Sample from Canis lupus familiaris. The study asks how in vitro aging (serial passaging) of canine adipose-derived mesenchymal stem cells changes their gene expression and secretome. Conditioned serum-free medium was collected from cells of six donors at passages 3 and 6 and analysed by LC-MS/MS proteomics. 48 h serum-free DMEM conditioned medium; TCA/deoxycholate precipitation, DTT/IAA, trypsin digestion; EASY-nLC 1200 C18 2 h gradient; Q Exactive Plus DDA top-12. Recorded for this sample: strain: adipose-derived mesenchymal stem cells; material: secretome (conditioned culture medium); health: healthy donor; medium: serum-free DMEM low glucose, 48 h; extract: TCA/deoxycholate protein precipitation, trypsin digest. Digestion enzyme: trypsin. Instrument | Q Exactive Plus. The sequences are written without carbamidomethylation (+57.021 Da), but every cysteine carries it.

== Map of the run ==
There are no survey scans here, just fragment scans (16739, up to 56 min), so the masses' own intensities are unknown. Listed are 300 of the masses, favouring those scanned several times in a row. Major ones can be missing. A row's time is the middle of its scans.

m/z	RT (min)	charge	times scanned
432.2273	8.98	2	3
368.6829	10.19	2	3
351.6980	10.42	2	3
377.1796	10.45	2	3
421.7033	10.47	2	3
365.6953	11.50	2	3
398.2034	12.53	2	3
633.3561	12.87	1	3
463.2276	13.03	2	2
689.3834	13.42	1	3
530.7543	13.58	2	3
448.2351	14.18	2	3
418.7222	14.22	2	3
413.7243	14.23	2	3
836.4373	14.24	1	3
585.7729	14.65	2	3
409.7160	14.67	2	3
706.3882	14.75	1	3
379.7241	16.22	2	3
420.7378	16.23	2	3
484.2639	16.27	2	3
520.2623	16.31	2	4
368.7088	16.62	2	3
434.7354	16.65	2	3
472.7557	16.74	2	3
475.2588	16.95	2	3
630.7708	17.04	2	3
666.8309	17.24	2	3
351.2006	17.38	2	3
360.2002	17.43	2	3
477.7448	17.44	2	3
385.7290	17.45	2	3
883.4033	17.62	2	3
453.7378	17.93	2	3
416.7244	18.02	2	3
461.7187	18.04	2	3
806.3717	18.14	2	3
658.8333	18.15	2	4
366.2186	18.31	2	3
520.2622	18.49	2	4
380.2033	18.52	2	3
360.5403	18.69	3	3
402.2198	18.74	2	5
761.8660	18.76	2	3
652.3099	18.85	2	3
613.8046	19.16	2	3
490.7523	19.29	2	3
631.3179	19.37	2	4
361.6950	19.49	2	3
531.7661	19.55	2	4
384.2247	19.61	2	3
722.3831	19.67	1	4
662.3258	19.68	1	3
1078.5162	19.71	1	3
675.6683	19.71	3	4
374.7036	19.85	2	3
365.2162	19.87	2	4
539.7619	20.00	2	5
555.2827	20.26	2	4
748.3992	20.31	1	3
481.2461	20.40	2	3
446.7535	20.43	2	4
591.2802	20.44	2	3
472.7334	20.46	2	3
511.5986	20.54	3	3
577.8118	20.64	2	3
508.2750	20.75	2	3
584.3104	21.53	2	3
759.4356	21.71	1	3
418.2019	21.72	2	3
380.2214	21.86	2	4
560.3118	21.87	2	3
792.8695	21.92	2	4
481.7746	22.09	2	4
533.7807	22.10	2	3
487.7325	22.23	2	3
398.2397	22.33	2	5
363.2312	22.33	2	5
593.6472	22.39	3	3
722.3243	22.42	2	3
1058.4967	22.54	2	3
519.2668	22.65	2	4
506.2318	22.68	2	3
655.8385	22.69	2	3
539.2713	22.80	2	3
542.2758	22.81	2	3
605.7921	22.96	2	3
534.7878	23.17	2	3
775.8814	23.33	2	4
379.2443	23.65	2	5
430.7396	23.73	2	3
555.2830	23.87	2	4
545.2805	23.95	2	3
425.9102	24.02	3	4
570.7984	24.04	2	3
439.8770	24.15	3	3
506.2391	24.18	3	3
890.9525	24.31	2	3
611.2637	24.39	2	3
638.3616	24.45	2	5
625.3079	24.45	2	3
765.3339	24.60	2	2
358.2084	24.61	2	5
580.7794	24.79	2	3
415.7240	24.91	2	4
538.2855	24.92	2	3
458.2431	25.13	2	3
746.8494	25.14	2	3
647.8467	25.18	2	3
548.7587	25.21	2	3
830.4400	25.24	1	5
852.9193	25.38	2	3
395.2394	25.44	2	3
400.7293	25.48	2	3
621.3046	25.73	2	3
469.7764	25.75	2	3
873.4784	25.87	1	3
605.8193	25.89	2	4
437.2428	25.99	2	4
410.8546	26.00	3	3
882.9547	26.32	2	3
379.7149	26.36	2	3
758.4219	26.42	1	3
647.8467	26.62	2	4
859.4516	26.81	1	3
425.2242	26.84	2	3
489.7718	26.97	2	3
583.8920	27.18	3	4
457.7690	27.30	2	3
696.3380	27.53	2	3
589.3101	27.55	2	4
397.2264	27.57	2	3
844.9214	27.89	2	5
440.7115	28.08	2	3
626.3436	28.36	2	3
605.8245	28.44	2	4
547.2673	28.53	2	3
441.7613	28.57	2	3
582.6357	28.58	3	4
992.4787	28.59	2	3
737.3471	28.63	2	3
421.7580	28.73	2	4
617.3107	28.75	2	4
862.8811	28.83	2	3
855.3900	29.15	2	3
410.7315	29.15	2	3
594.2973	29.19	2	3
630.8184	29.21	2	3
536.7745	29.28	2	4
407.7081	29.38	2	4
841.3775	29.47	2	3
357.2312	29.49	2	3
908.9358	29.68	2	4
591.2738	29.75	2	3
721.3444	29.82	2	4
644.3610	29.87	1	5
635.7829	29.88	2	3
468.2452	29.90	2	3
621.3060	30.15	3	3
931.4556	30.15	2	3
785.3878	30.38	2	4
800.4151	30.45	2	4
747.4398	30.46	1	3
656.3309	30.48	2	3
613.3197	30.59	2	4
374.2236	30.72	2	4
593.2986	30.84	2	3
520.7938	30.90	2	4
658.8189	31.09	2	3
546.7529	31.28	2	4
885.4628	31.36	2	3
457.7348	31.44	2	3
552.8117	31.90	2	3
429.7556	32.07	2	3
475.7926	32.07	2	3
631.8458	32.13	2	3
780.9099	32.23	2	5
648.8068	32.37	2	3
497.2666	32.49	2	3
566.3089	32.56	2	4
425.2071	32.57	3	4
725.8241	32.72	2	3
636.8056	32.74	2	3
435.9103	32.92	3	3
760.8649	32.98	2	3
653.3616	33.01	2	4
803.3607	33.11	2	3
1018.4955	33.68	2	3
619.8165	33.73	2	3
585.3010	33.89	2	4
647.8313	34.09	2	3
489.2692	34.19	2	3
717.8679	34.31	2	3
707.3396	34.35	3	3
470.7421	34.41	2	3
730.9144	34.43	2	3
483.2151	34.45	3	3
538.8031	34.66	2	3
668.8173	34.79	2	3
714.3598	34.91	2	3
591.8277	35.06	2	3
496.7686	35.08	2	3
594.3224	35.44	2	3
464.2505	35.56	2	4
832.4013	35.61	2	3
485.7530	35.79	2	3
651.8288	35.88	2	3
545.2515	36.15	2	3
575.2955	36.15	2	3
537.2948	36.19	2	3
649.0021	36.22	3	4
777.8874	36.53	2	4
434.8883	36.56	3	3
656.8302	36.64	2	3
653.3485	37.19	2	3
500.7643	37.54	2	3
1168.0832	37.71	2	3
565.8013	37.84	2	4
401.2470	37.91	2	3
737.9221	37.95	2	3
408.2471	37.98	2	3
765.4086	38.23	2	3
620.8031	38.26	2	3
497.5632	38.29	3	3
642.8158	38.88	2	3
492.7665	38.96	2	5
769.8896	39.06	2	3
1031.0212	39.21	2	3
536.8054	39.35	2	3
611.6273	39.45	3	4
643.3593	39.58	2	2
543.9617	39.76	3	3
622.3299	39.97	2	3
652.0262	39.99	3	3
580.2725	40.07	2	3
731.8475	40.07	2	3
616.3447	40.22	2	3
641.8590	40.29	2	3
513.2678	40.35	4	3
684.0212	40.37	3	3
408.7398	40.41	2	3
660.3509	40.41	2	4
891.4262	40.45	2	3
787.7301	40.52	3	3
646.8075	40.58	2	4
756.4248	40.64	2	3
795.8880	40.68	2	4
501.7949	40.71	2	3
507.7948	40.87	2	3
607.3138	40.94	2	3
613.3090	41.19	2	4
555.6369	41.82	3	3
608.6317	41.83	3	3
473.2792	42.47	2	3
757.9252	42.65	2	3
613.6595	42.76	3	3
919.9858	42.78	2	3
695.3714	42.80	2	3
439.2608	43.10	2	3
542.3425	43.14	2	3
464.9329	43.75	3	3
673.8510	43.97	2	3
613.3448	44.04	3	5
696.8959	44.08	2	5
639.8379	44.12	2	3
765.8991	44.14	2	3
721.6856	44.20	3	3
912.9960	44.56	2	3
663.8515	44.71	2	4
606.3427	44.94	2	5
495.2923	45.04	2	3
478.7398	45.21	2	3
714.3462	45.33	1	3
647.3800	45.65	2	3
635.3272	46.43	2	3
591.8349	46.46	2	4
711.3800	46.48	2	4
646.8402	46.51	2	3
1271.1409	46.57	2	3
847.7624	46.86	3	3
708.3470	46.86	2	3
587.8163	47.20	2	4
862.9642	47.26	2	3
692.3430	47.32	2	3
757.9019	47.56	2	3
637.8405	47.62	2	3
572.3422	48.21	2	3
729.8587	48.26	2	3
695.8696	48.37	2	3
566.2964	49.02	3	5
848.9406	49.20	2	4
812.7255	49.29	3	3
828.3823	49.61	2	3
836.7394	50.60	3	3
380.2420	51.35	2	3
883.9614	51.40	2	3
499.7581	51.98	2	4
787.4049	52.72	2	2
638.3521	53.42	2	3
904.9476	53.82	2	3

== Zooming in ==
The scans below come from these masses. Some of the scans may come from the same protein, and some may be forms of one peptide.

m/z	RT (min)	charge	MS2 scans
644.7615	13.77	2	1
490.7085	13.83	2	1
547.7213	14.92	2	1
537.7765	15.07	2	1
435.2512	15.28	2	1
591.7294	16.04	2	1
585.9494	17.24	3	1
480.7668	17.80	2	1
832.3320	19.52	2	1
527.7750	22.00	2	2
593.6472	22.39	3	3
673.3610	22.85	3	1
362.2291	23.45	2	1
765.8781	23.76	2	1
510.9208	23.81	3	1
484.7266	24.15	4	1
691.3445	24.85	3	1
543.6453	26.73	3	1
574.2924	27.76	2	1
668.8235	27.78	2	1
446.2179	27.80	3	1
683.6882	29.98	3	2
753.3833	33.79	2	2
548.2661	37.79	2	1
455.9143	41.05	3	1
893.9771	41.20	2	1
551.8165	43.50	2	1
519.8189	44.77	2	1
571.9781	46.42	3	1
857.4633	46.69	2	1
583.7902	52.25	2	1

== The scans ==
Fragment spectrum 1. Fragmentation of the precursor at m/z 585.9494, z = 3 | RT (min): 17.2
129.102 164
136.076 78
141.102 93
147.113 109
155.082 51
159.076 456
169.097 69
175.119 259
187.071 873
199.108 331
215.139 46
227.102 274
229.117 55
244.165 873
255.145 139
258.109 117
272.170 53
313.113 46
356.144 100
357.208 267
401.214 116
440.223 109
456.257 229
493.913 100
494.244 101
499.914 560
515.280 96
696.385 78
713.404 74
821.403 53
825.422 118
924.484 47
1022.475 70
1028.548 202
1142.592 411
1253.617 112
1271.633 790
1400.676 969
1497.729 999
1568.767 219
Annotated peaks: y1 +R 175.119; y2 +P 272.170; y4 +PS 456.257; y6 +TR 713.404; y6++ 357.208; y9 +SVE 1028.548; y10 +N 1142.592; y11 +E 1271.633; y12 +E 1400.676; y13 +P 1497.729; y13+++ 499.914; y14 +A 1568.767; b2 +GE 187.071; b3 +A 258.109; y2-NH3 255.145; y6-NH3 696.385; y7-NH3 825.422; y8-NH3 924.484; y11-H2O 1253.617; a2 159.076; internal AP-CO 141.102; internal AP 169.097; internal PE-CO 199.108; internal PE 227.102; internal VE 229.117; internal PEE 356.144
Peptide call: GEAPEENSVETRPSPR via the M+1 peak
Match probability: 0.99
From: Latent-transforming growth factor beta-binding protein 2 (A0A8C0P704)

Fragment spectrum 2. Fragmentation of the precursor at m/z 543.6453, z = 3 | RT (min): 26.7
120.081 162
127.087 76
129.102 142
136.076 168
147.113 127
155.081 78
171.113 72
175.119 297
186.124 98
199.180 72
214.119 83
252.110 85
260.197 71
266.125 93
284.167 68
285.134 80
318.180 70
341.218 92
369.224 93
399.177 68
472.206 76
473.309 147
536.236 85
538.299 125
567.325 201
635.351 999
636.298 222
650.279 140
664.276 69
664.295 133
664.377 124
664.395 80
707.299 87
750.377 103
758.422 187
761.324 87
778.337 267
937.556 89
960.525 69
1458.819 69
Annotated peaks: y1 +R 175.119; y3 +PP 369.224; y5 +PT 567.325; y5++ 284.167; y6 +P 664.377; y10 960.525; y14 1458.819; y15++ +G 758.422; b2 +LG 171.113
Peptide call: LGTLQRPGAAPPTPPR
Match probability: 0.90
From: Latent-transforming growth factor beta-binding protein 2 (A0A8C0P704)
Another precursor seems to contribute: AGHNFHNVDPSYLR (3+, m/z 542.93): b3 266.125; y4 538.299; y5 635.351; b6 664.295; y6 750.377; b7 778.337

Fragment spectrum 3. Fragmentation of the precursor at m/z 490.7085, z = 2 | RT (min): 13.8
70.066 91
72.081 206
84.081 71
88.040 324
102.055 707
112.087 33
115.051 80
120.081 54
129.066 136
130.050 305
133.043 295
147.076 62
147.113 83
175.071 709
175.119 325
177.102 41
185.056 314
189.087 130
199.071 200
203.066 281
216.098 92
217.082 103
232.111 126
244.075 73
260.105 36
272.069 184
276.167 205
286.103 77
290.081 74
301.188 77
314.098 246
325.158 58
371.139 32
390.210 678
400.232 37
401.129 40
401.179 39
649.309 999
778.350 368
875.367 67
Annotated peaks: y1 +R 175.119; y2 +T 276.167; y3 +N 390.210; y5 +CV 649.309; y5++ 325.158; y6 +E 778.350; b2 +DS 203.066; b2-H2O 185.056; b3-H2O 314.098; a1 88.040; a2 175.071; internal SE-CO 189.087; internal SE-H2O 199.071; internal NT 216.098; internal SE 217.082; internal CV-CO 232.111; internal CV 260.105; internal EC-H2O 272.069; internal EC 290.081; imm. V 72.081; imm. E 102.055; imm. R-NH3 112.087; imm. C(cam) 133.043
Peptide call: DSECVNTR
Match probability: 0.95
From: Latent-transforming growth factor beta-binding protein 2 (A0A8C0P704)

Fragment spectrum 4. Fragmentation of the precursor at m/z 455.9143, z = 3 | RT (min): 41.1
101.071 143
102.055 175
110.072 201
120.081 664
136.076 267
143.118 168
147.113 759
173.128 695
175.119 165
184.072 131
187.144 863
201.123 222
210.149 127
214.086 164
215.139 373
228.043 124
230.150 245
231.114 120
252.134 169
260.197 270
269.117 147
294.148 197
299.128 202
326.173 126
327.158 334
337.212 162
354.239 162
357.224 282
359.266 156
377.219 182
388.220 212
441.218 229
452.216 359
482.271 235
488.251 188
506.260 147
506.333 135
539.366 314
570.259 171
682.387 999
Annotated peaks: y1 +K 147.113; y4 +GM[Oxidation]T 452.216; b2 +TL 215.139; y2-H2O 230.150; y4-CH4SO 388.220; a2 187.144
Peptide call: TLTLVDTGIGM[Oxidation]TK
Match probability: 0.45
Other contenders: TLTIVDTGIGM[Oxidation]TK, 0.45
From: Heat shock protein 90 alpha family class A member 1 (HSP90AA1, A0A8C0S0X3)

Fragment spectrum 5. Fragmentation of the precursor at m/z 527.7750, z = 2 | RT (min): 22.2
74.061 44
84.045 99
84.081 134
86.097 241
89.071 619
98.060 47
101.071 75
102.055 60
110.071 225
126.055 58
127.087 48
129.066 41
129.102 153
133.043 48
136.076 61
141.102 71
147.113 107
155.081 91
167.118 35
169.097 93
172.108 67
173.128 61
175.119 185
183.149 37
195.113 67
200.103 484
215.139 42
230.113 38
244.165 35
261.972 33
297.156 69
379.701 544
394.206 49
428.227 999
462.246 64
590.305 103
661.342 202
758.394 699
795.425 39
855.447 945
Annotated peaks: y1 +R 175.119; y3 +TW 462.246; y4 +Q 590.305; y5 +A 661.342; y6 +P 758.394; y6++ 379.701; y7 +P 855.447; y7++ 428.227; b2 +AQ 200.103; b3 +P 297.156; b4 +P 394.206; a2 172.108; internal PA-CO 141.102; internal PP-CO 167.118; internal PA 169.097; internal PP 195.113; internal QT 230.113; imm. T 74.061; imm. Q-NH3 84.045; imm. Q 101.071
Peptide call: AQPPAQTWR
Match probability: 0.99
From: Latent-transforming growth factor beta-binding protein 2 (A0A8C0P704)

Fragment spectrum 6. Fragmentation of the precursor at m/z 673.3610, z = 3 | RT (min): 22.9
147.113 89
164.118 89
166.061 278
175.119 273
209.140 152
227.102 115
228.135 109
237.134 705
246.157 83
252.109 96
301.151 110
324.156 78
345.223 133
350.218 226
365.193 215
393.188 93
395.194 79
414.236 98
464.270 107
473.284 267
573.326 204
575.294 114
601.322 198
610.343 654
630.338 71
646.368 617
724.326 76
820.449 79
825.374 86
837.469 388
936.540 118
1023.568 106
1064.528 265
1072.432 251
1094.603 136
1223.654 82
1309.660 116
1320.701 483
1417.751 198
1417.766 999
Annotated peaks: y1 +R 175.119; y2 +A 246.157; y3 +V 345.223; y4 +Q 473.284; y5 +H 610.343; y7 +QV 837.469; y8 +V 936.540; y9 +S 1023.568; y10 +A 1094.603; y11 +E 1223.654; y12 +P 1320.701; y13 +P 1417.751; b2 +VH 237.134; b3 +I 350.218; b5 +NH 601.322; b12 1309.660; y7-NH3 820.449; b10-H2O 1064.528; a2 209.140; a5 573.326; internal PE 227.102; internal IN 228.135; internal NH 252.109; internal PPE 324.156; internal HIN 365.193; internal PPEA 395.194; internal SVQV 414.236
Peptide call: VHINHPPEASVQVHQVAR
Match probability: 0.99
From: Latent-transforming growth factor beta-binding protein 2 (A0A8C0P704)

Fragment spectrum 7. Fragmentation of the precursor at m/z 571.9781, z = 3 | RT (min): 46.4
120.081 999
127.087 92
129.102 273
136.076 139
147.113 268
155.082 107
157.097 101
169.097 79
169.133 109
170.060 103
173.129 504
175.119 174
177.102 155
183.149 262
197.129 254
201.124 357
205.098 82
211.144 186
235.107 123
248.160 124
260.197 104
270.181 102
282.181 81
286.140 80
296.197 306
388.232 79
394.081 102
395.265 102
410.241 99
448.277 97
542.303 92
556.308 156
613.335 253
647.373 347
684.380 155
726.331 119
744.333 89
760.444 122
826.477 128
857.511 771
Annotated peaks: y1 +K 147.113; y2 +T 248.160; y4 +SI 448.277; y6 +AQ 647.373; y8 +PL 857.511; b2 +SL 201.124; b8 744.333; y1-H2O 129.102; b8-H2O 726.331; a2 173.129; internal ALP 282.181; internal ALPL 395.265; internal PLAQ 410.241
Peptide call: SLGPGTCALPLAQSITK
Match probability: 0.99
From: Latent-transforming growth factor beta-binding protein 2 (A0A8C0P704)

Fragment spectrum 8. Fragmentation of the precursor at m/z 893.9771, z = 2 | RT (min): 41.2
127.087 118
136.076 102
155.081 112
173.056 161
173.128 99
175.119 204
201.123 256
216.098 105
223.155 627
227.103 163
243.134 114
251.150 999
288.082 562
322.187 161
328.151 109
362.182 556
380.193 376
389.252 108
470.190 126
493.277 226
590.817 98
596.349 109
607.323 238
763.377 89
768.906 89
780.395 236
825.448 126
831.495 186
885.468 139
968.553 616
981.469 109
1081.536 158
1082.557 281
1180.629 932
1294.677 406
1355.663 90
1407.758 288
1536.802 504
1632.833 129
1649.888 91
Annotated peaks: y1 +R 175.119; y3 +TL 389.252; y7 831.495; y8 +H 968.553; y10 +PD 1180.629; y10++ 590.817; y11 +N 1294.677; y12 +I 1407.758; y13 +E 1536.802; y13++ 768.906; y14 +L 1649.888; y14++ 825.448; b2 +HL 251.150; b3 +E 380.193; b4 +I 493.277; b5 +N 607.323; b3-H2O 362.182; a2 223.155; prec-NH3++ 885.468; internal SI-CO 173.128; internal SI 201.123; internal LE 243.134
Peptide call: HLEINPDHSIIETLR
Match probability: 0.99
From: Heat shock protein 90 alpha family class A member 1 (HSP90AA1, A0A8C0S0X3)

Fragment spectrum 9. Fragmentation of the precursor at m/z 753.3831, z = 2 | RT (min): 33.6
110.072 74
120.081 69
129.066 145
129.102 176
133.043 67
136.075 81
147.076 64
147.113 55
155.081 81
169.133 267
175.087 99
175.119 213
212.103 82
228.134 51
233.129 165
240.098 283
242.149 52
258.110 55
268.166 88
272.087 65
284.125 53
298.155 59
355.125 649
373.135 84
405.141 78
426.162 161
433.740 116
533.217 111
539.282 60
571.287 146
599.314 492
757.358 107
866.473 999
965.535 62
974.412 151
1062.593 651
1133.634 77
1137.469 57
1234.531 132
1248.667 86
Annotated peaks: y1 +R 175.119; y5 599.314; y8 +PGL 866.473; y8++ 433.740; y9 +V 965.535; y10 +P 1062.593; y11 +A 1133.634; y12 +D 1248.667; b2 +EQ 258.110; b3 +D 373.135; b2-H2O 240.098; b3-H2O 355.125; b4-H2O 426.162; internal PG 155.081; internal APV 268.166; internal DAP 284.125
Peptide call: EQDAPVPGLPPTER
Match probability: 0.99
From: Latent-transforming growth factor beta-binding protein 2 (A0A8C0P704)

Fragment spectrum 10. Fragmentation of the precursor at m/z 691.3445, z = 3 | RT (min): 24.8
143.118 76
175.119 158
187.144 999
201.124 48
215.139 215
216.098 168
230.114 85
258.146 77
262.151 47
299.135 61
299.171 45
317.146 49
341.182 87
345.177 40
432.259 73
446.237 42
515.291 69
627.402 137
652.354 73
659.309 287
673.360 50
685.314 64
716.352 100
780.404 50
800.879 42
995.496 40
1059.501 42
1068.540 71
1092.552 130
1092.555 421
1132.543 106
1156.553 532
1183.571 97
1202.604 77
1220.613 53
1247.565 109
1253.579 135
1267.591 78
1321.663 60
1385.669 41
Annotated peaks: y1 +R 175.119; y2 +S 262.151; y4 +GL 432.259; y6 +HM[Oxidation] 716.352; y9 +SQQ 1059.501; y10 +P 1156.553; y12 +TQ 1385.669; y14++ +SQ 800.879; b2 +TL 215.139; y5-CH4SO 515.291; y6-CH4SO 652.354; y9-CH4SO 995.496; y10-CH4SO 1092.555; y11-CH4SO 1220.613; y11-NH3 1267.591; y12-CH4SO 1321.663; b4-H2O 341.182; a2 187.144; internal LS 201.124; internal SQ 216.098; internal QT 230.114; internal LSG 258.146; internal SQT-H2O 299.135; internal SQT 317.146; internal SGLS 345.177
Peptide call: TLSGLSQTQPSQQHM[Oxidation]GLSR
Match probability: 0.99
From: Latent-transforming growth factor beta-binding protein 2 (A0A8C0P704)

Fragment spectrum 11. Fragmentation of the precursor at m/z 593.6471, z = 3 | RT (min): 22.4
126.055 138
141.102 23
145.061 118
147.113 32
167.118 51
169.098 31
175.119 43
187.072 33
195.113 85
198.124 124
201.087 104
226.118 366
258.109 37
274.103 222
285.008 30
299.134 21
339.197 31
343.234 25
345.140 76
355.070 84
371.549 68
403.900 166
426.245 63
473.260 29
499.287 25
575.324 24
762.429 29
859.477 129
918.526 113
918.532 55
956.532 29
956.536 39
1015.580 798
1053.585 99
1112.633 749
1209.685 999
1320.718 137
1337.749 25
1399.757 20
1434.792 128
Annotated peaks: y1 +R 175.119; y4 +PPG 426.245; y9 918.526; y10 +P 1015.580; y11 +P 1112.633; y12 +P 1209.685; y13 +Q 1337.749; y14 +P 1434.792; b2 +SG 145.061; b3 +E 274.103; b4 +A 345.140; y13-NH3 1320.718; internal AP-CO 141.102; internal PP-CO 167.118; internal AP 169.098; internal GE 187.072; internal PP 195.113; internal PQ-CO 198.124; internal EA 201.087; internal PQ 226.118; internal GEA 258.109
Peptide call: SGEAPQPPPPAAPRPPGR
Match probability: 0.99
From: Latent-transforming growth factor beta-binding protein 2 (A0A8C0P704)

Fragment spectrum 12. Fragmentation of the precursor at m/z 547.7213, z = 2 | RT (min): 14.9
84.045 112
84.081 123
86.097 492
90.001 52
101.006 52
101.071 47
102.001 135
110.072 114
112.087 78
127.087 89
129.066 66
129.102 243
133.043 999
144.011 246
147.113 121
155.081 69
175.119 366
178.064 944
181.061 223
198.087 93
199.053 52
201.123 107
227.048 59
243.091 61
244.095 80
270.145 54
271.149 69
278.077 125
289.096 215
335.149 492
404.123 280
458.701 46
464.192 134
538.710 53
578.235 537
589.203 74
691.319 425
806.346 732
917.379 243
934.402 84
Annotated peaks: y1 +R 175.119; y2 +C 335.149; y3 +E 464.192; y4 +N 578.235; y5 +I 691.319; y6 +D 806.346; y7 +Q 934.402; b2 +CQ 289.096; b3 +D 404.123; y7-NH3 917.379; y7-H2O++ 458.701; a1 133.043; prec-H2O++ 538.710; imm. E-H2O 84.045; imm. L/I 86.097; imm. Q 101.071; imm. R-NH3 112.087
Peptide call: CQDINECR
Match probability: 0.99
From: Latent-transforming growth factor beta-binding protein 2 (A0A8C0P704)

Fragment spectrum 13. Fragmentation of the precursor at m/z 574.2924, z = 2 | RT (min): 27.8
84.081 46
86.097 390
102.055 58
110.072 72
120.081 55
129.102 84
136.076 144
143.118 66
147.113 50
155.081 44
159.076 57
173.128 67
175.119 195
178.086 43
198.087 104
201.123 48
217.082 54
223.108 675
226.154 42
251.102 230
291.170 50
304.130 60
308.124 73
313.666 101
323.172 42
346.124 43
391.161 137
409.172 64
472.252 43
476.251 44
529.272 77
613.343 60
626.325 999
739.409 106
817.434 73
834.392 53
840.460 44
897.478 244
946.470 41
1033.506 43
Annotated peaks: y1 +R 175.119; y4 +PAE 472.252; y5 +G 529.272; y6 +P 626.325; y6++ 313.666; y7 +L 739.409; y8 +T 840.460; y9 +G 897.478; b2 +SY 251.102; b3 +G 308.124; b4 +T 409.172; b4-H2O 391.161; a2 223.108; internal PG 155.081; internal GT 159.076; internal PGPA 323.172; imm. L/I 86.097; imm. E 102.055; imm. Y 136.076
Peptide call: SYGTLPGPAER
Match probability: 0.99
From: Latent-transforming growth factor beta-binding protein 2 (A0A8C0P704)

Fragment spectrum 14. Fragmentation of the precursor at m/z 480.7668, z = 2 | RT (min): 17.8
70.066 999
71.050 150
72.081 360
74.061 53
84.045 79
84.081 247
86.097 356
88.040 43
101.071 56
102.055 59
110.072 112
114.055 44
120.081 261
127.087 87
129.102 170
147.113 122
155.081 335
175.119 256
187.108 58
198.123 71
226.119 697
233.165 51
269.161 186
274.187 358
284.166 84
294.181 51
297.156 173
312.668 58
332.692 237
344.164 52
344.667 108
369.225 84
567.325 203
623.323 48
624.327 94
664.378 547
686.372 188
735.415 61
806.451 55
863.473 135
Relative to scan 2, the neutral mass is about 668.40 Da lighter. Shared peaks include scan 2's y1, y3, y5, y5++ and y6.
Annotated peaks: y1 +R 175.119; y3 +PP 369.225; y5 +PT 567.325; y5++ 284.166; y6 +P 664.378; y6++ 332.692; y7 +A 735.415; y8 +A 806.451; y9 +G 863.473; b2 +PG 155.081; b3 +A 226.119; b4 +A 297.156; a2 127.087; a3 198.123; a4 269.161; imm. P 70.066; imm. T 74.061
Peptide call: PGAAPPTPPR
Match probability: 0.99
From: Latent-transforming growth factor beta-binding protein 2 (A0A8C0P704)

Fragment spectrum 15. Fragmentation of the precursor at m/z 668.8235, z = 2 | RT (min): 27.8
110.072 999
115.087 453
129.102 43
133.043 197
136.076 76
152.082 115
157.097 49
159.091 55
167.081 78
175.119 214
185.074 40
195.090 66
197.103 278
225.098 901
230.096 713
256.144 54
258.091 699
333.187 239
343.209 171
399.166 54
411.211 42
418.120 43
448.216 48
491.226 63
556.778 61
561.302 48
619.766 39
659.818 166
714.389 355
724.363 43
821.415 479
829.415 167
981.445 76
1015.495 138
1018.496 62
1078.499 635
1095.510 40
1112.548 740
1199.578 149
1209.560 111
Annotated peaks: y1 +R 175.119; y3 +PA 343.209; y7 714.389; y8 +D 829.415; y9 +W 1015.495; y10 +P 1112.548; y10++ 556.778; y11 +S 1199.578; b2 +HS 225.098; a2 197.103; prec-H2O++ 659.818; internal PWD 399.166; imm. H 110.072; imm. W 159.091
Peptide call: HSPWDGNSIPAR
Match probability: 0.99
From: Latent-transforming growth factor beta-binding protein 2 (A0A8C0P704)

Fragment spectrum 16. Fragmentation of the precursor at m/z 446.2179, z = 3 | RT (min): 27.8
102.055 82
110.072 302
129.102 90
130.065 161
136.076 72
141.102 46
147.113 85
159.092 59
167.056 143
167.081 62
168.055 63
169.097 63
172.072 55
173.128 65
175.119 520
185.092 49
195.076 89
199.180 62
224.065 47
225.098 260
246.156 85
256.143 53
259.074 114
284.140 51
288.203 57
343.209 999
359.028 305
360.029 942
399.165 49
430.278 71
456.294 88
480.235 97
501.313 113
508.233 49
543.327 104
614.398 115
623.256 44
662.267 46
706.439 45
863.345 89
Same neutral mass as scan 15, in a different charge state and at about the same time. Shared peaks include scan 15's b2, y1 and y3.
Annotated peaks: y1 +R 175.119; y2 +A 246.156; y3 +P 343.209; y4 +I 456.294; y5 +S 543.327; b2 +HS 225.098; b4 +PW 508.233; b5 +D 623.256; b6-H2O 662.267; b8-H2O 863.345; a4 480.235; internal PA-CO 141.102; internal SP-H2O 167.081; internal PA 169.097; internal GN 172.072; internal SP 185.092; internal PW-CO 256.143; internal PW 284.140; internal PWD 399.165; imm. H 110.072; imm. W 159.092
Peptide call: HSPWDGNSIPAR
Match probability: 0.99
From: Latent-transforming growth factor beta-binding protein 2 (A0A8C0P704)

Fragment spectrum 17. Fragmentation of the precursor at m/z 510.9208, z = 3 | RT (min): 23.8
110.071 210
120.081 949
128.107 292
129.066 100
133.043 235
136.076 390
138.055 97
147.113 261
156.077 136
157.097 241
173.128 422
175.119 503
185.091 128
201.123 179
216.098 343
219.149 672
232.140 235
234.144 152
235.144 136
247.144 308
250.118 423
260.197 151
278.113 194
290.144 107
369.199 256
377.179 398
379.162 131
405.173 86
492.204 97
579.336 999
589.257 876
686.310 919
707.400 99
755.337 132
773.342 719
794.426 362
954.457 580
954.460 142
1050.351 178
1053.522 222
Annotated peaks: y1 +R 175.119; y2 +G 232.140; y3 +H 369.199; y5 +PL 579.336; y6 +Q 707.400; y7 +S 794.426; y8 +C 954.457; y9 +V 1053.522; b2 +VT 201.123; a2 173.128; internal TNY 379.162; imm. H 110.071; imm. C(cam) 133.043; imm. Y 136.076
Peptide call: VTNYVCSQPLHGR
Match probability: 0.99
From: Latent-transforming growth factor beta-binding protein 2 (A0A8C0P704)
Another precursor seems to contribute: VFSPPDSDR (2+, m/z 510.24): b2 247.144; y2 290.144; y3 377.179; y4 492.204; y5 589.257; y6 686.310; y7 773.342

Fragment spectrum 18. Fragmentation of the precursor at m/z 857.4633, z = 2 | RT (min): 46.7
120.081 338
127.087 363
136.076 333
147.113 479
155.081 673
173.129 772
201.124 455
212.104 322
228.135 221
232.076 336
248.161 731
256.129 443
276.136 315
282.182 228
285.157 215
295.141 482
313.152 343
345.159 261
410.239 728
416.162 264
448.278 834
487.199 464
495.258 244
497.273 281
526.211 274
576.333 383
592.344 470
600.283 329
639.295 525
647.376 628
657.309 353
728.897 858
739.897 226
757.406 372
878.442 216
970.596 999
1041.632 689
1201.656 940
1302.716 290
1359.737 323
The same neutral mass as scan 7, at another charge and at about the same time. Recurring here: scan 7's b2, y1, y2, y4 and y6.
Annotated peaks: y1 +K 147.113; y2 +T 248.161; y4 +SI 448.278; y5 +Q 576.333; y6 +A 647.376; y9 +LPL 970.596; y10 +A 1041.632; y11 +C 1201.656; y12 +T 1302.716; y13 +G 1359.737; y14++ +P 728.897; y15++ +G 757.406; b2 +SL 201.124; b6-H2O 495.258; a2 173.129; internal GP-CO 127.087; internal GP 155.081; internal GPG 212.104; internal CA 232.076; internal PGT 256.129; internal ALP 282.182; internal GPGT 313.152; internal CAL 345.159; internal PLAQ 410.239; internal PGTC 416.162; internal PGTCA 487.199; internal PLAQS 497.273; internal PGTCAL 600.283
Peptide call: SLGPGTCALPLAQSITK
Match probability: 0.99
From: Latent-transforming growth factor beta-binding protein 2 (A0A8C0P704)

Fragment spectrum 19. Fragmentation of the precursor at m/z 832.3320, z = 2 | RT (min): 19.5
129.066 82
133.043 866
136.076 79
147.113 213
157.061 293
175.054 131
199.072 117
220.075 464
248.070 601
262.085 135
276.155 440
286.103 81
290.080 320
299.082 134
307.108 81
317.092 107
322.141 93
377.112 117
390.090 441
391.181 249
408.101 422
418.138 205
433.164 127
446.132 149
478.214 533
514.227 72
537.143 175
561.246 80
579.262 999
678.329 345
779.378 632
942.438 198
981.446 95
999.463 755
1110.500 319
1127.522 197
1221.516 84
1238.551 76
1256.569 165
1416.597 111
Annotated peaks: y1 +K 147.113; y2 +E 276.155; y3 +D 391.181; y4 +S 478.214; y5 +T 579.262; y6 +V 678.329; y7 +T 779.378; y8 +Y 942.438; y9 +G 999.463; y10 +Q 1127.522; y11 +E 1256.569; y12 +C 1416.597; b2 +CS 248.070; b3 +C 408.101; b4 +E 537.143; y5-H2O 561.246; y9-H2O 981.446; y10-NH3 1110.500; y11-H2O 1238.551; b3-H2O 390.090; a1 133.043; a2 220.075; internal CE-CO 262.085; internal CE 290.080; internal GYT 322.141; internal SCE 377.112; internal CEQ 418.138; imm. Y 136.076
Peptide call: CSCEQGYTVTSDEK
Match probability: 0.99
From: Latent-transforming growth factor beta-binding protein 2 (A0A8C0P704)

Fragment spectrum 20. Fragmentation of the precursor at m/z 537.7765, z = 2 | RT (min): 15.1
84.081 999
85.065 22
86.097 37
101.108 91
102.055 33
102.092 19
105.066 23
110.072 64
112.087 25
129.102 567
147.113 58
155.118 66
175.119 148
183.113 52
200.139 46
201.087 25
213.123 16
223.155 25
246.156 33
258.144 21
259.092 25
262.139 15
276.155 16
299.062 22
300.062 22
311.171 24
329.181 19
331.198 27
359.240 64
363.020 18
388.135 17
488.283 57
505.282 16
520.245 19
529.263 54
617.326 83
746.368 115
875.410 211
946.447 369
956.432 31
Annotated peaks: y1 +R 175.119; y2 +A 246.156; y3 +L 359.240; y4 +E 488.283; y5 +E 617.326; y6 +E 746.368; y7 +E 875.410; y8 +A 946.447; b2 +KA 200.139; b3 +E 329.181; b2-NH3 183.113; b3-H2O 311.171; a1 101.108; prec-NH3++ 529.263; internal EEE 388.135; imm. K-NH3 84.081; imm. L/I 86.097; imm. E 102.055; imm. R-NH3 112.087
Peptide call: KAEEEELAR
Match probability: 0.99
From: Latent-transforming growth factor beta-binding protein 2 (A0A8C0P704)

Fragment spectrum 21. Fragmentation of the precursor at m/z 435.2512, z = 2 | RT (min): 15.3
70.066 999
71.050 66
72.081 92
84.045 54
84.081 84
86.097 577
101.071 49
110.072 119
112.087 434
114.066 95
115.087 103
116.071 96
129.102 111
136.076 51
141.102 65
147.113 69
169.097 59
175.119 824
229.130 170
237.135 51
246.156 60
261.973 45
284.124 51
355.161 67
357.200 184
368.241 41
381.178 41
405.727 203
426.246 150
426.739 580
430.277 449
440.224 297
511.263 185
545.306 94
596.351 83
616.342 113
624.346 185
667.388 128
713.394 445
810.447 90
Annotated peaks: y1 +R 175.119; y2 +A 246.156; y4 +AL 430.277; y5 +D 545.306; y6 +A 616.342; y7 +P 713.394; y7++ 357.200; b4 440.224; b5 +A 511.263; b6 +L 624.346; y2-NH3 229.130; b2-NH3 237.135; a6 596.351; prec-H2O++ 426.246; prec-NH3++ 426.739; internal PA-CO 141.102; internal PA 169.097; internal PAD 284.124; internal PADA 355.161; imm. P 70.066; imm. L/I 86.097; imm. R-NH3 112.087
Peptide call: RPADALAR
Match probability: 0.99
From: Latent-transforming growth factor beta-binding protein 2 (A0A8C0P704)

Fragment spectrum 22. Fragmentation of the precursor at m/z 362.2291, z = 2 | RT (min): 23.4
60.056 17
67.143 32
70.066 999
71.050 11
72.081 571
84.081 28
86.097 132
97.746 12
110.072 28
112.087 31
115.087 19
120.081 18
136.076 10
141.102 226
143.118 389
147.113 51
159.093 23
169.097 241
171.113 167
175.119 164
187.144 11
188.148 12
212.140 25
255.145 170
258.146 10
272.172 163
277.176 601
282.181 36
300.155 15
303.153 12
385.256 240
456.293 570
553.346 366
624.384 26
Annotated peaks: y1 +R 175.119; y2 +P 272.172; y3 +L 385.256; y4 +A 456.293; y5 +P 553.346; y5++ 277.176; y6 +A 624.384; b2 +VA 171.113; y2-NH3 255.145; a2 143.118; internal AP-CO 141.102; internal AP 169.097; internal PAL 282.181; imm. P 70.066; imm. V 72.081; imm. L/I 86.097; imm. R-NH3 112.087
Peptide call: VAPALPR
Match probability: 0.99
From: Latent-transforming growth factor beta-binding protein 2 (A0A8C0P704)

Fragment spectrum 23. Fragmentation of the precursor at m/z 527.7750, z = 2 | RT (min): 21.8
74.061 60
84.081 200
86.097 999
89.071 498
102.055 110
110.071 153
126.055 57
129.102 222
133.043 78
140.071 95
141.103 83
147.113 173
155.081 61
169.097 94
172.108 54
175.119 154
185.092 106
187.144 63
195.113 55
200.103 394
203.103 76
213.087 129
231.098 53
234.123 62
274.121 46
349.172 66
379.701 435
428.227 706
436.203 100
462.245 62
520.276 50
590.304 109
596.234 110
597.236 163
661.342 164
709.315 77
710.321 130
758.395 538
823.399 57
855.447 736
The same precursor as scan 5 and at about the same time. Shared peaks include that scan's y1, y3, y4, y5, y6, y6++, y7 and y7++.
Annotated peaks: y1 +R 175.119; y3 +TW 462.245; y4 +Q 590.304; y5 +A 661.342; y6 +P 758.395; y6++ 379.701; y7 +P 855.447; y7++ 428.227; b2 +AQ 200.103; a2 172.108; internal PA-CO 141.103; internal PA 169.097; internal PP 195.113; imm. T 74.061
Peptide call: AQPPAQTWR
Match probability: 0.99
From: Latent-transforming growth factor beta-binding protein 2 (A0A8C0P704)
Another precursor seems to contribute: ETILCSSDK (2+, m/z 526.75): y1 147.113; b2 231.098; y3 349.172; y4 436.203; y5 596.234; y6 709.315

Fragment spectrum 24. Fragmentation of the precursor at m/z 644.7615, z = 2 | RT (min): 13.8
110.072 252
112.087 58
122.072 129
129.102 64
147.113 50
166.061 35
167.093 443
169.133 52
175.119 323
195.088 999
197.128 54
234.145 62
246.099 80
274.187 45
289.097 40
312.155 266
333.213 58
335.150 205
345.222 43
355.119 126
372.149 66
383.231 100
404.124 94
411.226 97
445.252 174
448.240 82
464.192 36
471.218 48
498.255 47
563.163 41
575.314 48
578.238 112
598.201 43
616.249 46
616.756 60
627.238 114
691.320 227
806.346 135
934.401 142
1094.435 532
Against scan 12, this peptide measures about 194.08 Da heavier. Shared peaks include scan 12's y1, y2, y3, y4, y5, y6 and y7. Shifted by that mass: that scan's b3 to 598.201 (b5 here).
Annotated peaks: y1 +R 175.119; y2 +C 335.150; y3 +E 464.192; y4 +N 578.238; y5 +I 691.320; y6 +D 806.346; y7 +Q 934.401; y8 +C 1094.435; y9++ +H 616.249; b2 +GH 195.088; b3 +C 355.119; b5 +QD 598.201; a2 167.093; internal CQ 289.097; internal CQD 404.124; internal QDIN 471.218; imm. H 110.072; imm. R-NH3 112.087; y9++ isotope 616.756
Peptide call: GHCQDINECR
Match probability: 0.99
From: Latent-transforming growth factor beta-binding protein 2 (A0A8C0P704)

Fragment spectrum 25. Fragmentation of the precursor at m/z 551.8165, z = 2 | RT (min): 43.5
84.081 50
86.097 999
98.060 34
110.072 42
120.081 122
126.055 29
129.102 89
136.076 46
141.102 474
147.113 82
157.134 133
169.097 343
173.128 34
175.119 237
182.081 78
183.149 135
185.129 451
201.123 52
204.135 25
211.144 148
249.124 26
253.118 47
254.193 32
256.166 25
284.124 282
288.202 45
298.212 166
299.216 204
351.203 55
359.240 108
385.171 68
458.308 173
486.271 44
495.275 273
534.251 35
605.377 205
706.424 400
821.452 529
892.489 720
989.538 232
Annotated peaks: y1 +R 175.119; y2 +L 288.202; y3 +A 359.240; y4 +V 458.308; y5 +F 605.377; y6 +T 706.424; y7 +D 821.452; y8 +A 892.489; y9 +P 989.538; y9++ 495.275; b2 +IP 211.144; y9-H2O++ 486.271; a2 183.149; internal PA-CO 141.102; internal AL-CO 157.134; internal PA 169.097; internal AL 185.129; internal TF 249.124; internal PAD 284.124; internal PADT 385.171; imm. L/I 86.097; imm. F 120.081
Peptide call: IPADTFVALR
Match probability: 0.99
From: Ras GTPase-activating-like protein IQGAP1 (IQGAP1, A0A8C0RAA7)

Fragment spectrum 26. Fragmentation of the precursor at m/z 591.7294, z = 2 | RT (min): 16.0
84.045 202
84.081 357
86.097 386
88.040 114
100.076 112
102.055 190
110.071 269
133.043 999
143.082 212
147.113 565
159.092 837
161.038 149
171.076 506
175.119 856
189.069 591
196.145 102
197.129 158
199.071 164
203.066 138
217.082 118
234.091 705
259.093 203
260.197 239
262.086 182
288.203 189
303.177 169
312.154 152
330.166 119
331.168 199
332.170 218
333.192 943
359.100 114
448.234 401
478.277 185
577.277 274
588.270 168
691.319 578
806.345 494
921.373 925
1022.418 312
Annotated peaks: y1 +R 175.119; y2 +L 288.203; y3 +C 448.234; y4 +E 577.277; y5 +N 691.319; y6 +D 806.345; y7 +D 921.373; y8 +T 1022.418; b2 +CT 262.086; b3-H2O 359.100; a1 133.043; a2 234.091; internal TD-H2O 199.071; internal TD 217.082; imm. E-H2O 84.045; imm. L/I 86.097; imm. D 88.040; imm. E 102.055
Peptide call: CTDDNECLR
Match probability: 0.99
From: Latent-transforming growth factor beta-binding protein 2 (A0A8C0P704)

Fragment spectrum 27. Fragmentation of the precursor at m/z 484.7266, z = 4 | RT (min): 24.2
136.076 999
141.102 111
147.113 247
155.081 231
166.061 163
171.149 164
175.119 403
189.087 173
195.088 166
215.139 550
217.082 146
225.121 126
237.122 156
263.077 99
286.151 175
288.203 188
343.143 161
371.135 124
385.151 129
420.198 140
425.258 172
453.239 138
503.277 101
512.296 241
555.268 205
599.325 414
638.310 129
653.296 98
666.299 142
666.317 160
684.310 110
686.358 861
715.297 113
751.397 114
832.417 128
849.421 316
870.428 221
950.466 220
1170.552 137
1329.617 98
Annotated peaks: y1 +R 175.119; y2 +I 288.203; y3 +H 425.258; y4 +S 512.296; y5 +S 599.325; y6 +S 686.358; y7 +Y 849.421; y8 +T 950.466; y10 +GY 1170.552; b2-H2O 225.121; b3-H2O 385.151; a2 215.139; internal GH 195.088; internal PAGHG 420.198; imm. Y 136.076
Peptide call: EICPAGHGYTYSSSHIR via the M+1 peak
Match probability: 0.99
From: Latent-transforming growth factor beta-binding protein 2 (A0A8C0P704)

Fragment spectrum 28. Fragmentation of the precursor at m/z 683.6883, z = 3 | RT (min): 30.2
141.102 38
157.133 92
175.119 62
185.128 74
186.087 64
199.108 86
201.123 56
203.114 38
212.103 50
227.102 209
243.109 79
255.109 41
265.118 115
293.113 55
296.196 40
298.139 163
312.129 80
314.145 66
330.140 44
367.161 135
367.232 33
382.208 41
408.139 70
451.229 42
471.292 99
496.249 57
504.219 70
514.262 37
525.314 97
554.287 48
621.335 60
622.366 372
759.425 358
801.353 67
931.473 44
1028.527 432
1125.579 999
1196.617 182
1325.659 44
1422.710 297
Annotated peaks: y1 +R 175.119; y5 525.314; y6 +P 622.366; y7 +H 759.425; y9 +GD 931.473; y10 +P 1028.527; y11 +P 1125.579; y12 +A 1196.617; y13 +E 1325.659; y14 +P 1422.710; b2 +LA 185.128; b6 514.262; y11-H2O++ 554.287; b6-H2O 496.249; a2 157.133; internal GQ 186.087; internal PE-CO 199.108; internal SI 201.123; internal PE 227.102; internal GGQ 243.109; internal PEA 298.139; internal AGGQ 314.145; internal GGQS 330.140; internal PPGD 367.161; internal PPGDH 504.219
Peptide call: LAGGQSIPEAPPGDHPPGPVR
Match probability: 0.99
From: Latent-transforming growth factor beta-binding protein 2 (A0A8C0P704)

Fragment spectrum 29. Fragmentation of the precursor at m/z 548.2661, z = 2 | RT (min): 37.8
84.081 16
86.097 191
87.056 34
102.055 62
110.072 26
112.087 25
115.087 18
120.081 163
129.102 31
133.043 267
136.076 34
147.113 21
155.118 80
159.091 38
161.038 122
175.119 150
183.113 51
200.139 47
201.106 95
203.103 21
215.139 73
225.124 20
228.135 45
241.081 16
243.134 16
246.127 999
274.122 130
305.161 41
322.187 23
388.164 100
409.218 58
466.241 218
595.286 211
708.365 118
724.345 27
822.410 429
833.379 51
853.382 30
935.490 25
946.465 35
Annotated peaks: y1 +R 175.119; y2 +F 322.187; y3 +S 409.218; y4 +G 466.241; y5 +E 595.286; y6 +L 708.365; y7 +N 822.410; y8 +I 935.490; b2 +CI 274.122; b3 +N 388.164; y2-NH3 305.161; a1 133.043; a2 246.127; internal IN-CO 200.139; internal LE-CO 215.139; internal LE-H2O 225.124; internal IN 228.135; internal LE 243.134; imm. L/I 86.097; imm. N 87.056; imm. E 102.055; imm. R-NH3 112.087; imm. F 120.081
Peptide call: CINLEGSFR
Match probability: 0.99
From: Latent-transforming growth factor beta-binding protein 2 (A0A8C0P704)

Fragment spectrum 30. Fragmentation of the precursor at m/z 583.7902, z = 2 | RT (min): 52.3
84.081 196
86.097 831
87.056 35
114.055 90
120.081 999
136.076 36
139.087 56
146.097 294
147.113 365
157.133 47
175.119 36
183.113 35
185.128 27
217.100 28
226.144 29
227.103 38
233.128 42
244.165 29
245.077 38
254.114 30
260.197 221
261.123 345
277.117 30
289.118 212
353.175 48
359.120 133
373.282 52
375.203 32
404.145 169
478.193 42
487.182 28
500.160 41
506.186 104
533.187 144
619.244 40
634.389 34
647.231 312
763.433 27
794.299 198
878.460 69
Annotated peaks: y1 +K 147.113; y2 +L 260.197; y3 +I 373.282; y5 +NF 634.389; y6 +E 763.433; y7 +D 878.460; b2 +[Delta:H(2)C(2)]-FD 289.118; b3 +D 404.145; b4 +E 533.187; b5 +N 647.231; b6 +F 794.299; a1 146.097; a2 261.123; internal DE 245.077; internal DEN 359.120; internal NFI 375.203; internal DENF 506.186; imm. K-NH3 84.081; imm. L/I 86.097; imm. N 87.056; imm. F 120.081
Peptide call: [Delta:H(2)C(2)]-FDDENFILK
Match probability: 0.90
From: Peptidyl-prolyl cis-trans isomerase (A0A8C0SQD8)

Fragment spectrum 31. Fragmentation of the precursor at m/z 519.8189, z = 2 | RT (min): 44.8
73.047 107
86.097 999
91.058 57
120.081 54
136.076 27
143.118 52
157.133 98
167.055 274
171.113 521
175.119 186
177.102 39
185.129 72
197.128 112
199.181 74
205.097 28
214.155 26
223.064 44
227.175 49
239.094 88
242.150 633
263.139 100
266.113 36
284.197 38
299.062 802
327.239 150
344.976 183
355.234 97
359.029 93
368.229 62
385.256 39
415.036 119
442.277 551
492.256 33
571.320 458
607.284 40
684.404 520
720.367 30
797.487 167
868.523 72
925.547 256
Annotated peaks: y1 +R 175.119; y3 +PL 385.256; y4 +G 442.277; y5 +E 571.320; y6 +L 684.404; y7 +L 797.487; y8 +A 868.523; y9 +G 925.547; b2 +LG 171.113; b3 +A 242.150; b4 +L 355.234; y3-NH3 368.229; a2 143.118; a3 214.155; a4 327.239; internal AL-CO 157.133; internal AL 185.129; internal LL-CO 199.181; internal LL 227.175; imm. L/I 86.097
Peptide call: LGALLEGPLR
Match probability: 0.99
From: Latent-transforming growth factor beta-binding protein 2 (A0A8C0P704)

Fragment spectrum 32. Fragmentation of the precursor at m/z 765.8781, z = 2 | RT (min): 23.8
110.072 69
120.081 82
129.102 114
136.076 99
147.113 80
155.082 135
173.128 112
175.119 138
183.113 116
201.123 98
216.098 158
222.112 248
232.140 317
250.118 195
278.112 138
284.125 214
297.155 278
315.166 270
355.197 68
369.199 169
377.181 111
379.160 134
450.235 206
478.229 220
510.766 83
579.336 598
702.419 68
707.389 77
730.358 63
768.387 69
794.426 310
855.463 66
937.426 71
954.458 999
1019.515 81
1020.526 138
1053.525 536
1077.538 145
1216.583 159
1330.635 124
Same neutral mass as scan 17, at another charge and at about the same time. The peaks in common include scan 17's y1, y2, y3, y5, y6, y7, y8 and y9.
Annotated peaks: y1 +R 175.119; y2 +G 232.140; y3 +H 369.199; y5 +PL 579.336; y6 +Q 707.389; y7 +S 794.426; y8 +C 954.458; y9 +V 1053.525; y10 +Y 1216.583; y11 +N 1330.635; b2 +VT 201.123; b3 +N 315.166; b4 +Y 478.229; y8-NH3 937.426; b2-H2O 183.113; b3-H2O 297.155; a2 173.128; a4 450.235; internal TN 216.098; internal NY-CO 250.118; internal NY 278.112; internal NYV 377.181; internal TNY 379.160; imm. H 110.072; imm. Y 136.076
Peptide call: VTNYVCSQPLHGR
Match probability: 0.99
From: Latent-transforming growth factor beta-binding protein 2 (A0A8C0P704)

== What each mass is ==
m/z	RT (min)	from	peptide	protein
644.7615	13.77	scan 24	GHCQDINECR	Latent-transforming growth factor beta-binding protein 2 (A0A8C0P704)
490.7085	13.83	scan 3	DSECVNTR	Latent-transforming growth factor beta-binding protein 2 (A0A8C0P704)
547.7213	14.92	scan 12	CQDINECR	Latent-transforming growth factor beta-binding protein 2 (A0A8C0P704)
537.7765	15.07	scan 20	KAEEEELAR	Latent-transforming growth factor beta-binding protein 2 (A0A8C0P704)
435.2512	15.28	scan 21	RPADALAR	Latent-transforming growth factor beta-binding protein 2 (A0A8C0P704)
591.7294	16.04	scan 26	CTDDNECLR	Latent-transforming growth factor beta-binding protein 2 (A0A8C0P704)
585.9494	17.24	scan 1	GEAPEENSVETRPSPR via the M+1 peak	Latent-transforming growth factor beta-binding protein 2 (A0A8C0P704)
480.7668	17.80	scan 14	PGAAPPTPPR	Latent-transforming growth factor beta-binding protein 2 (A0A8C0P704)
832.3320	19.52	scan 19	CSCEQGYTVTSDEK	Latent-transforming growth factor beta-binding protein 2 (A0A8C0P704)
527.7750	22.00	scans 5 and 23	AQPPAQTWR	Latent-transforming growth factor beta-binding protein 2 (A0A8C0P704)
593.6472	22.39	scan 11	SGEAPQPPPPAAPRPPGR	Latent-transforming growth factor beta-binding protein 2 (A0A8C0P704)
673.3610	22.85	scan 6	VHINHPPEASVQVHQVAR	Latent-transforming growth factor beta-binding protein 2 (A0A8C0P704)
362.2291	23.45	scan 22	VAPALPR	Latent-transforming growth factor beta-binding protein 2 (A0A8C0P704)
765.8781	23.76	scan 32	VTNYVCSQPLHGR	Latent-transforming growth factor beta-binding protein 2 (A0A8C0P704)
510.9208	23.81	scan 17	VTNYVCSQPLHGR	Latent-transforming growth factor beta-binding protein 2 (A0A8C0P704)
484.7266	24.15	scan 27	EICPAGHGYTYSSSHIR via the M+1 peak	Latent-transforming growth factor beta-binding protein 2 (A0A8C0P704)
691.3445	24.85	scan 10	TLSGLSQTQPSQQHM[Oxidation]GLSR	Latent-transforming growth factor beta-binding protein 2 (A0A8C0P704)
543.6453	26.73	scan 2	LGTLQRPGAAPPTPPR	Latent-transforming growth factor beta-binding protein 2 (A0A8C0P704)
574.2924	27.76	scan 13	SYGTLPGPAER	Latent-transforming growth factor beta-binding protein 2 (A0A8C0P704)
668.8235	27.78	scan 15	HSPWDGNSIPAR	Latent-transforming growth factor beta-binding protein 2 (A0A8C0P704)
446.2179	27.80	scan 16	HSPWDGNSIPAR	Latent-transforming growth factor beta-binding protein 2 (A0A8C0P704)
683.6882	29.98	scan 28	LAGGQSIPEAPPGDHPPGPVR	Latent-transforming growth factor beta-binding protein 2 (A0A8C0P704)
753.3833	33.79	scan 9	EQDAPVPGLPPTER	Latent-transforming growth factor beta-binding protein 2 (A0A8C0P704)
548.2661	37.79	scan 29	CINLEGSFR	Latent-transforming growth factor beta-binding protein 2 (A0A8C0P704)
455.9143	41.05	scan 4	TLTLVDTGIGM[Oxidation]TK (I or L uncertain)	HSP90AA1
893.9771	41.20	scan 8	HLEINPDHSIIETLR	HSP90AA1
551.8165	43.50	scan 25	IPADTFVALR	IQGAP1
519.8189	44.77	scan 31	LGALLEGPLR	Latent-transforming growth factor beta-binding protein 2 (A0A8C0P704)
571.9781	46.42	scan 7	SLGPGTCALPLAQSITK	Latent-transforming growth factor beta-binding protein 2 (A0A8C0P704)
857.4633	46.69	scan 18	SLGPGTCALPLAQSITK	Latent-transforming growth factor beta-binding protein 2 (A0A8C0P704)
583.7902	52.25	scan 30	[Delta:H(2)C(2)]-FDDENFILK	Peptidyl-prolyl cis-trans isomerase (A0A8C0SQD8)

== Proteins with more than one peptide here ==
- Scans 1, 2, 3, 5, 6, 7, 9, 10, 11, 12, 13, 14, 15, 16, 17, 18, 19, 20, 21, 22, 23, 24, 26, 27, 28, 29, 31 and 32: 24 peptides of Latent-transforming growth factor beta-binding protein 2 (A0A8C0P704). These scans cover residues 74-87, 97-104, 115-123, 138-160, 273-291, 440-449, 471-488, 491-506, 513-542, 621-628, 664-680, 709-725, 730-738, 747-757, 871-879, 952-961, 1011-1033, 1376-1396 and 1573-1585 of its 1830 residues.
- Scans 4 and 8: 2 peptides of Heat shock protein 90 alpha family class A member 1 (HSP90AA1, A0A8C0S0X3). These scans cover residues 88-100 and 634-648 of its 733 residues.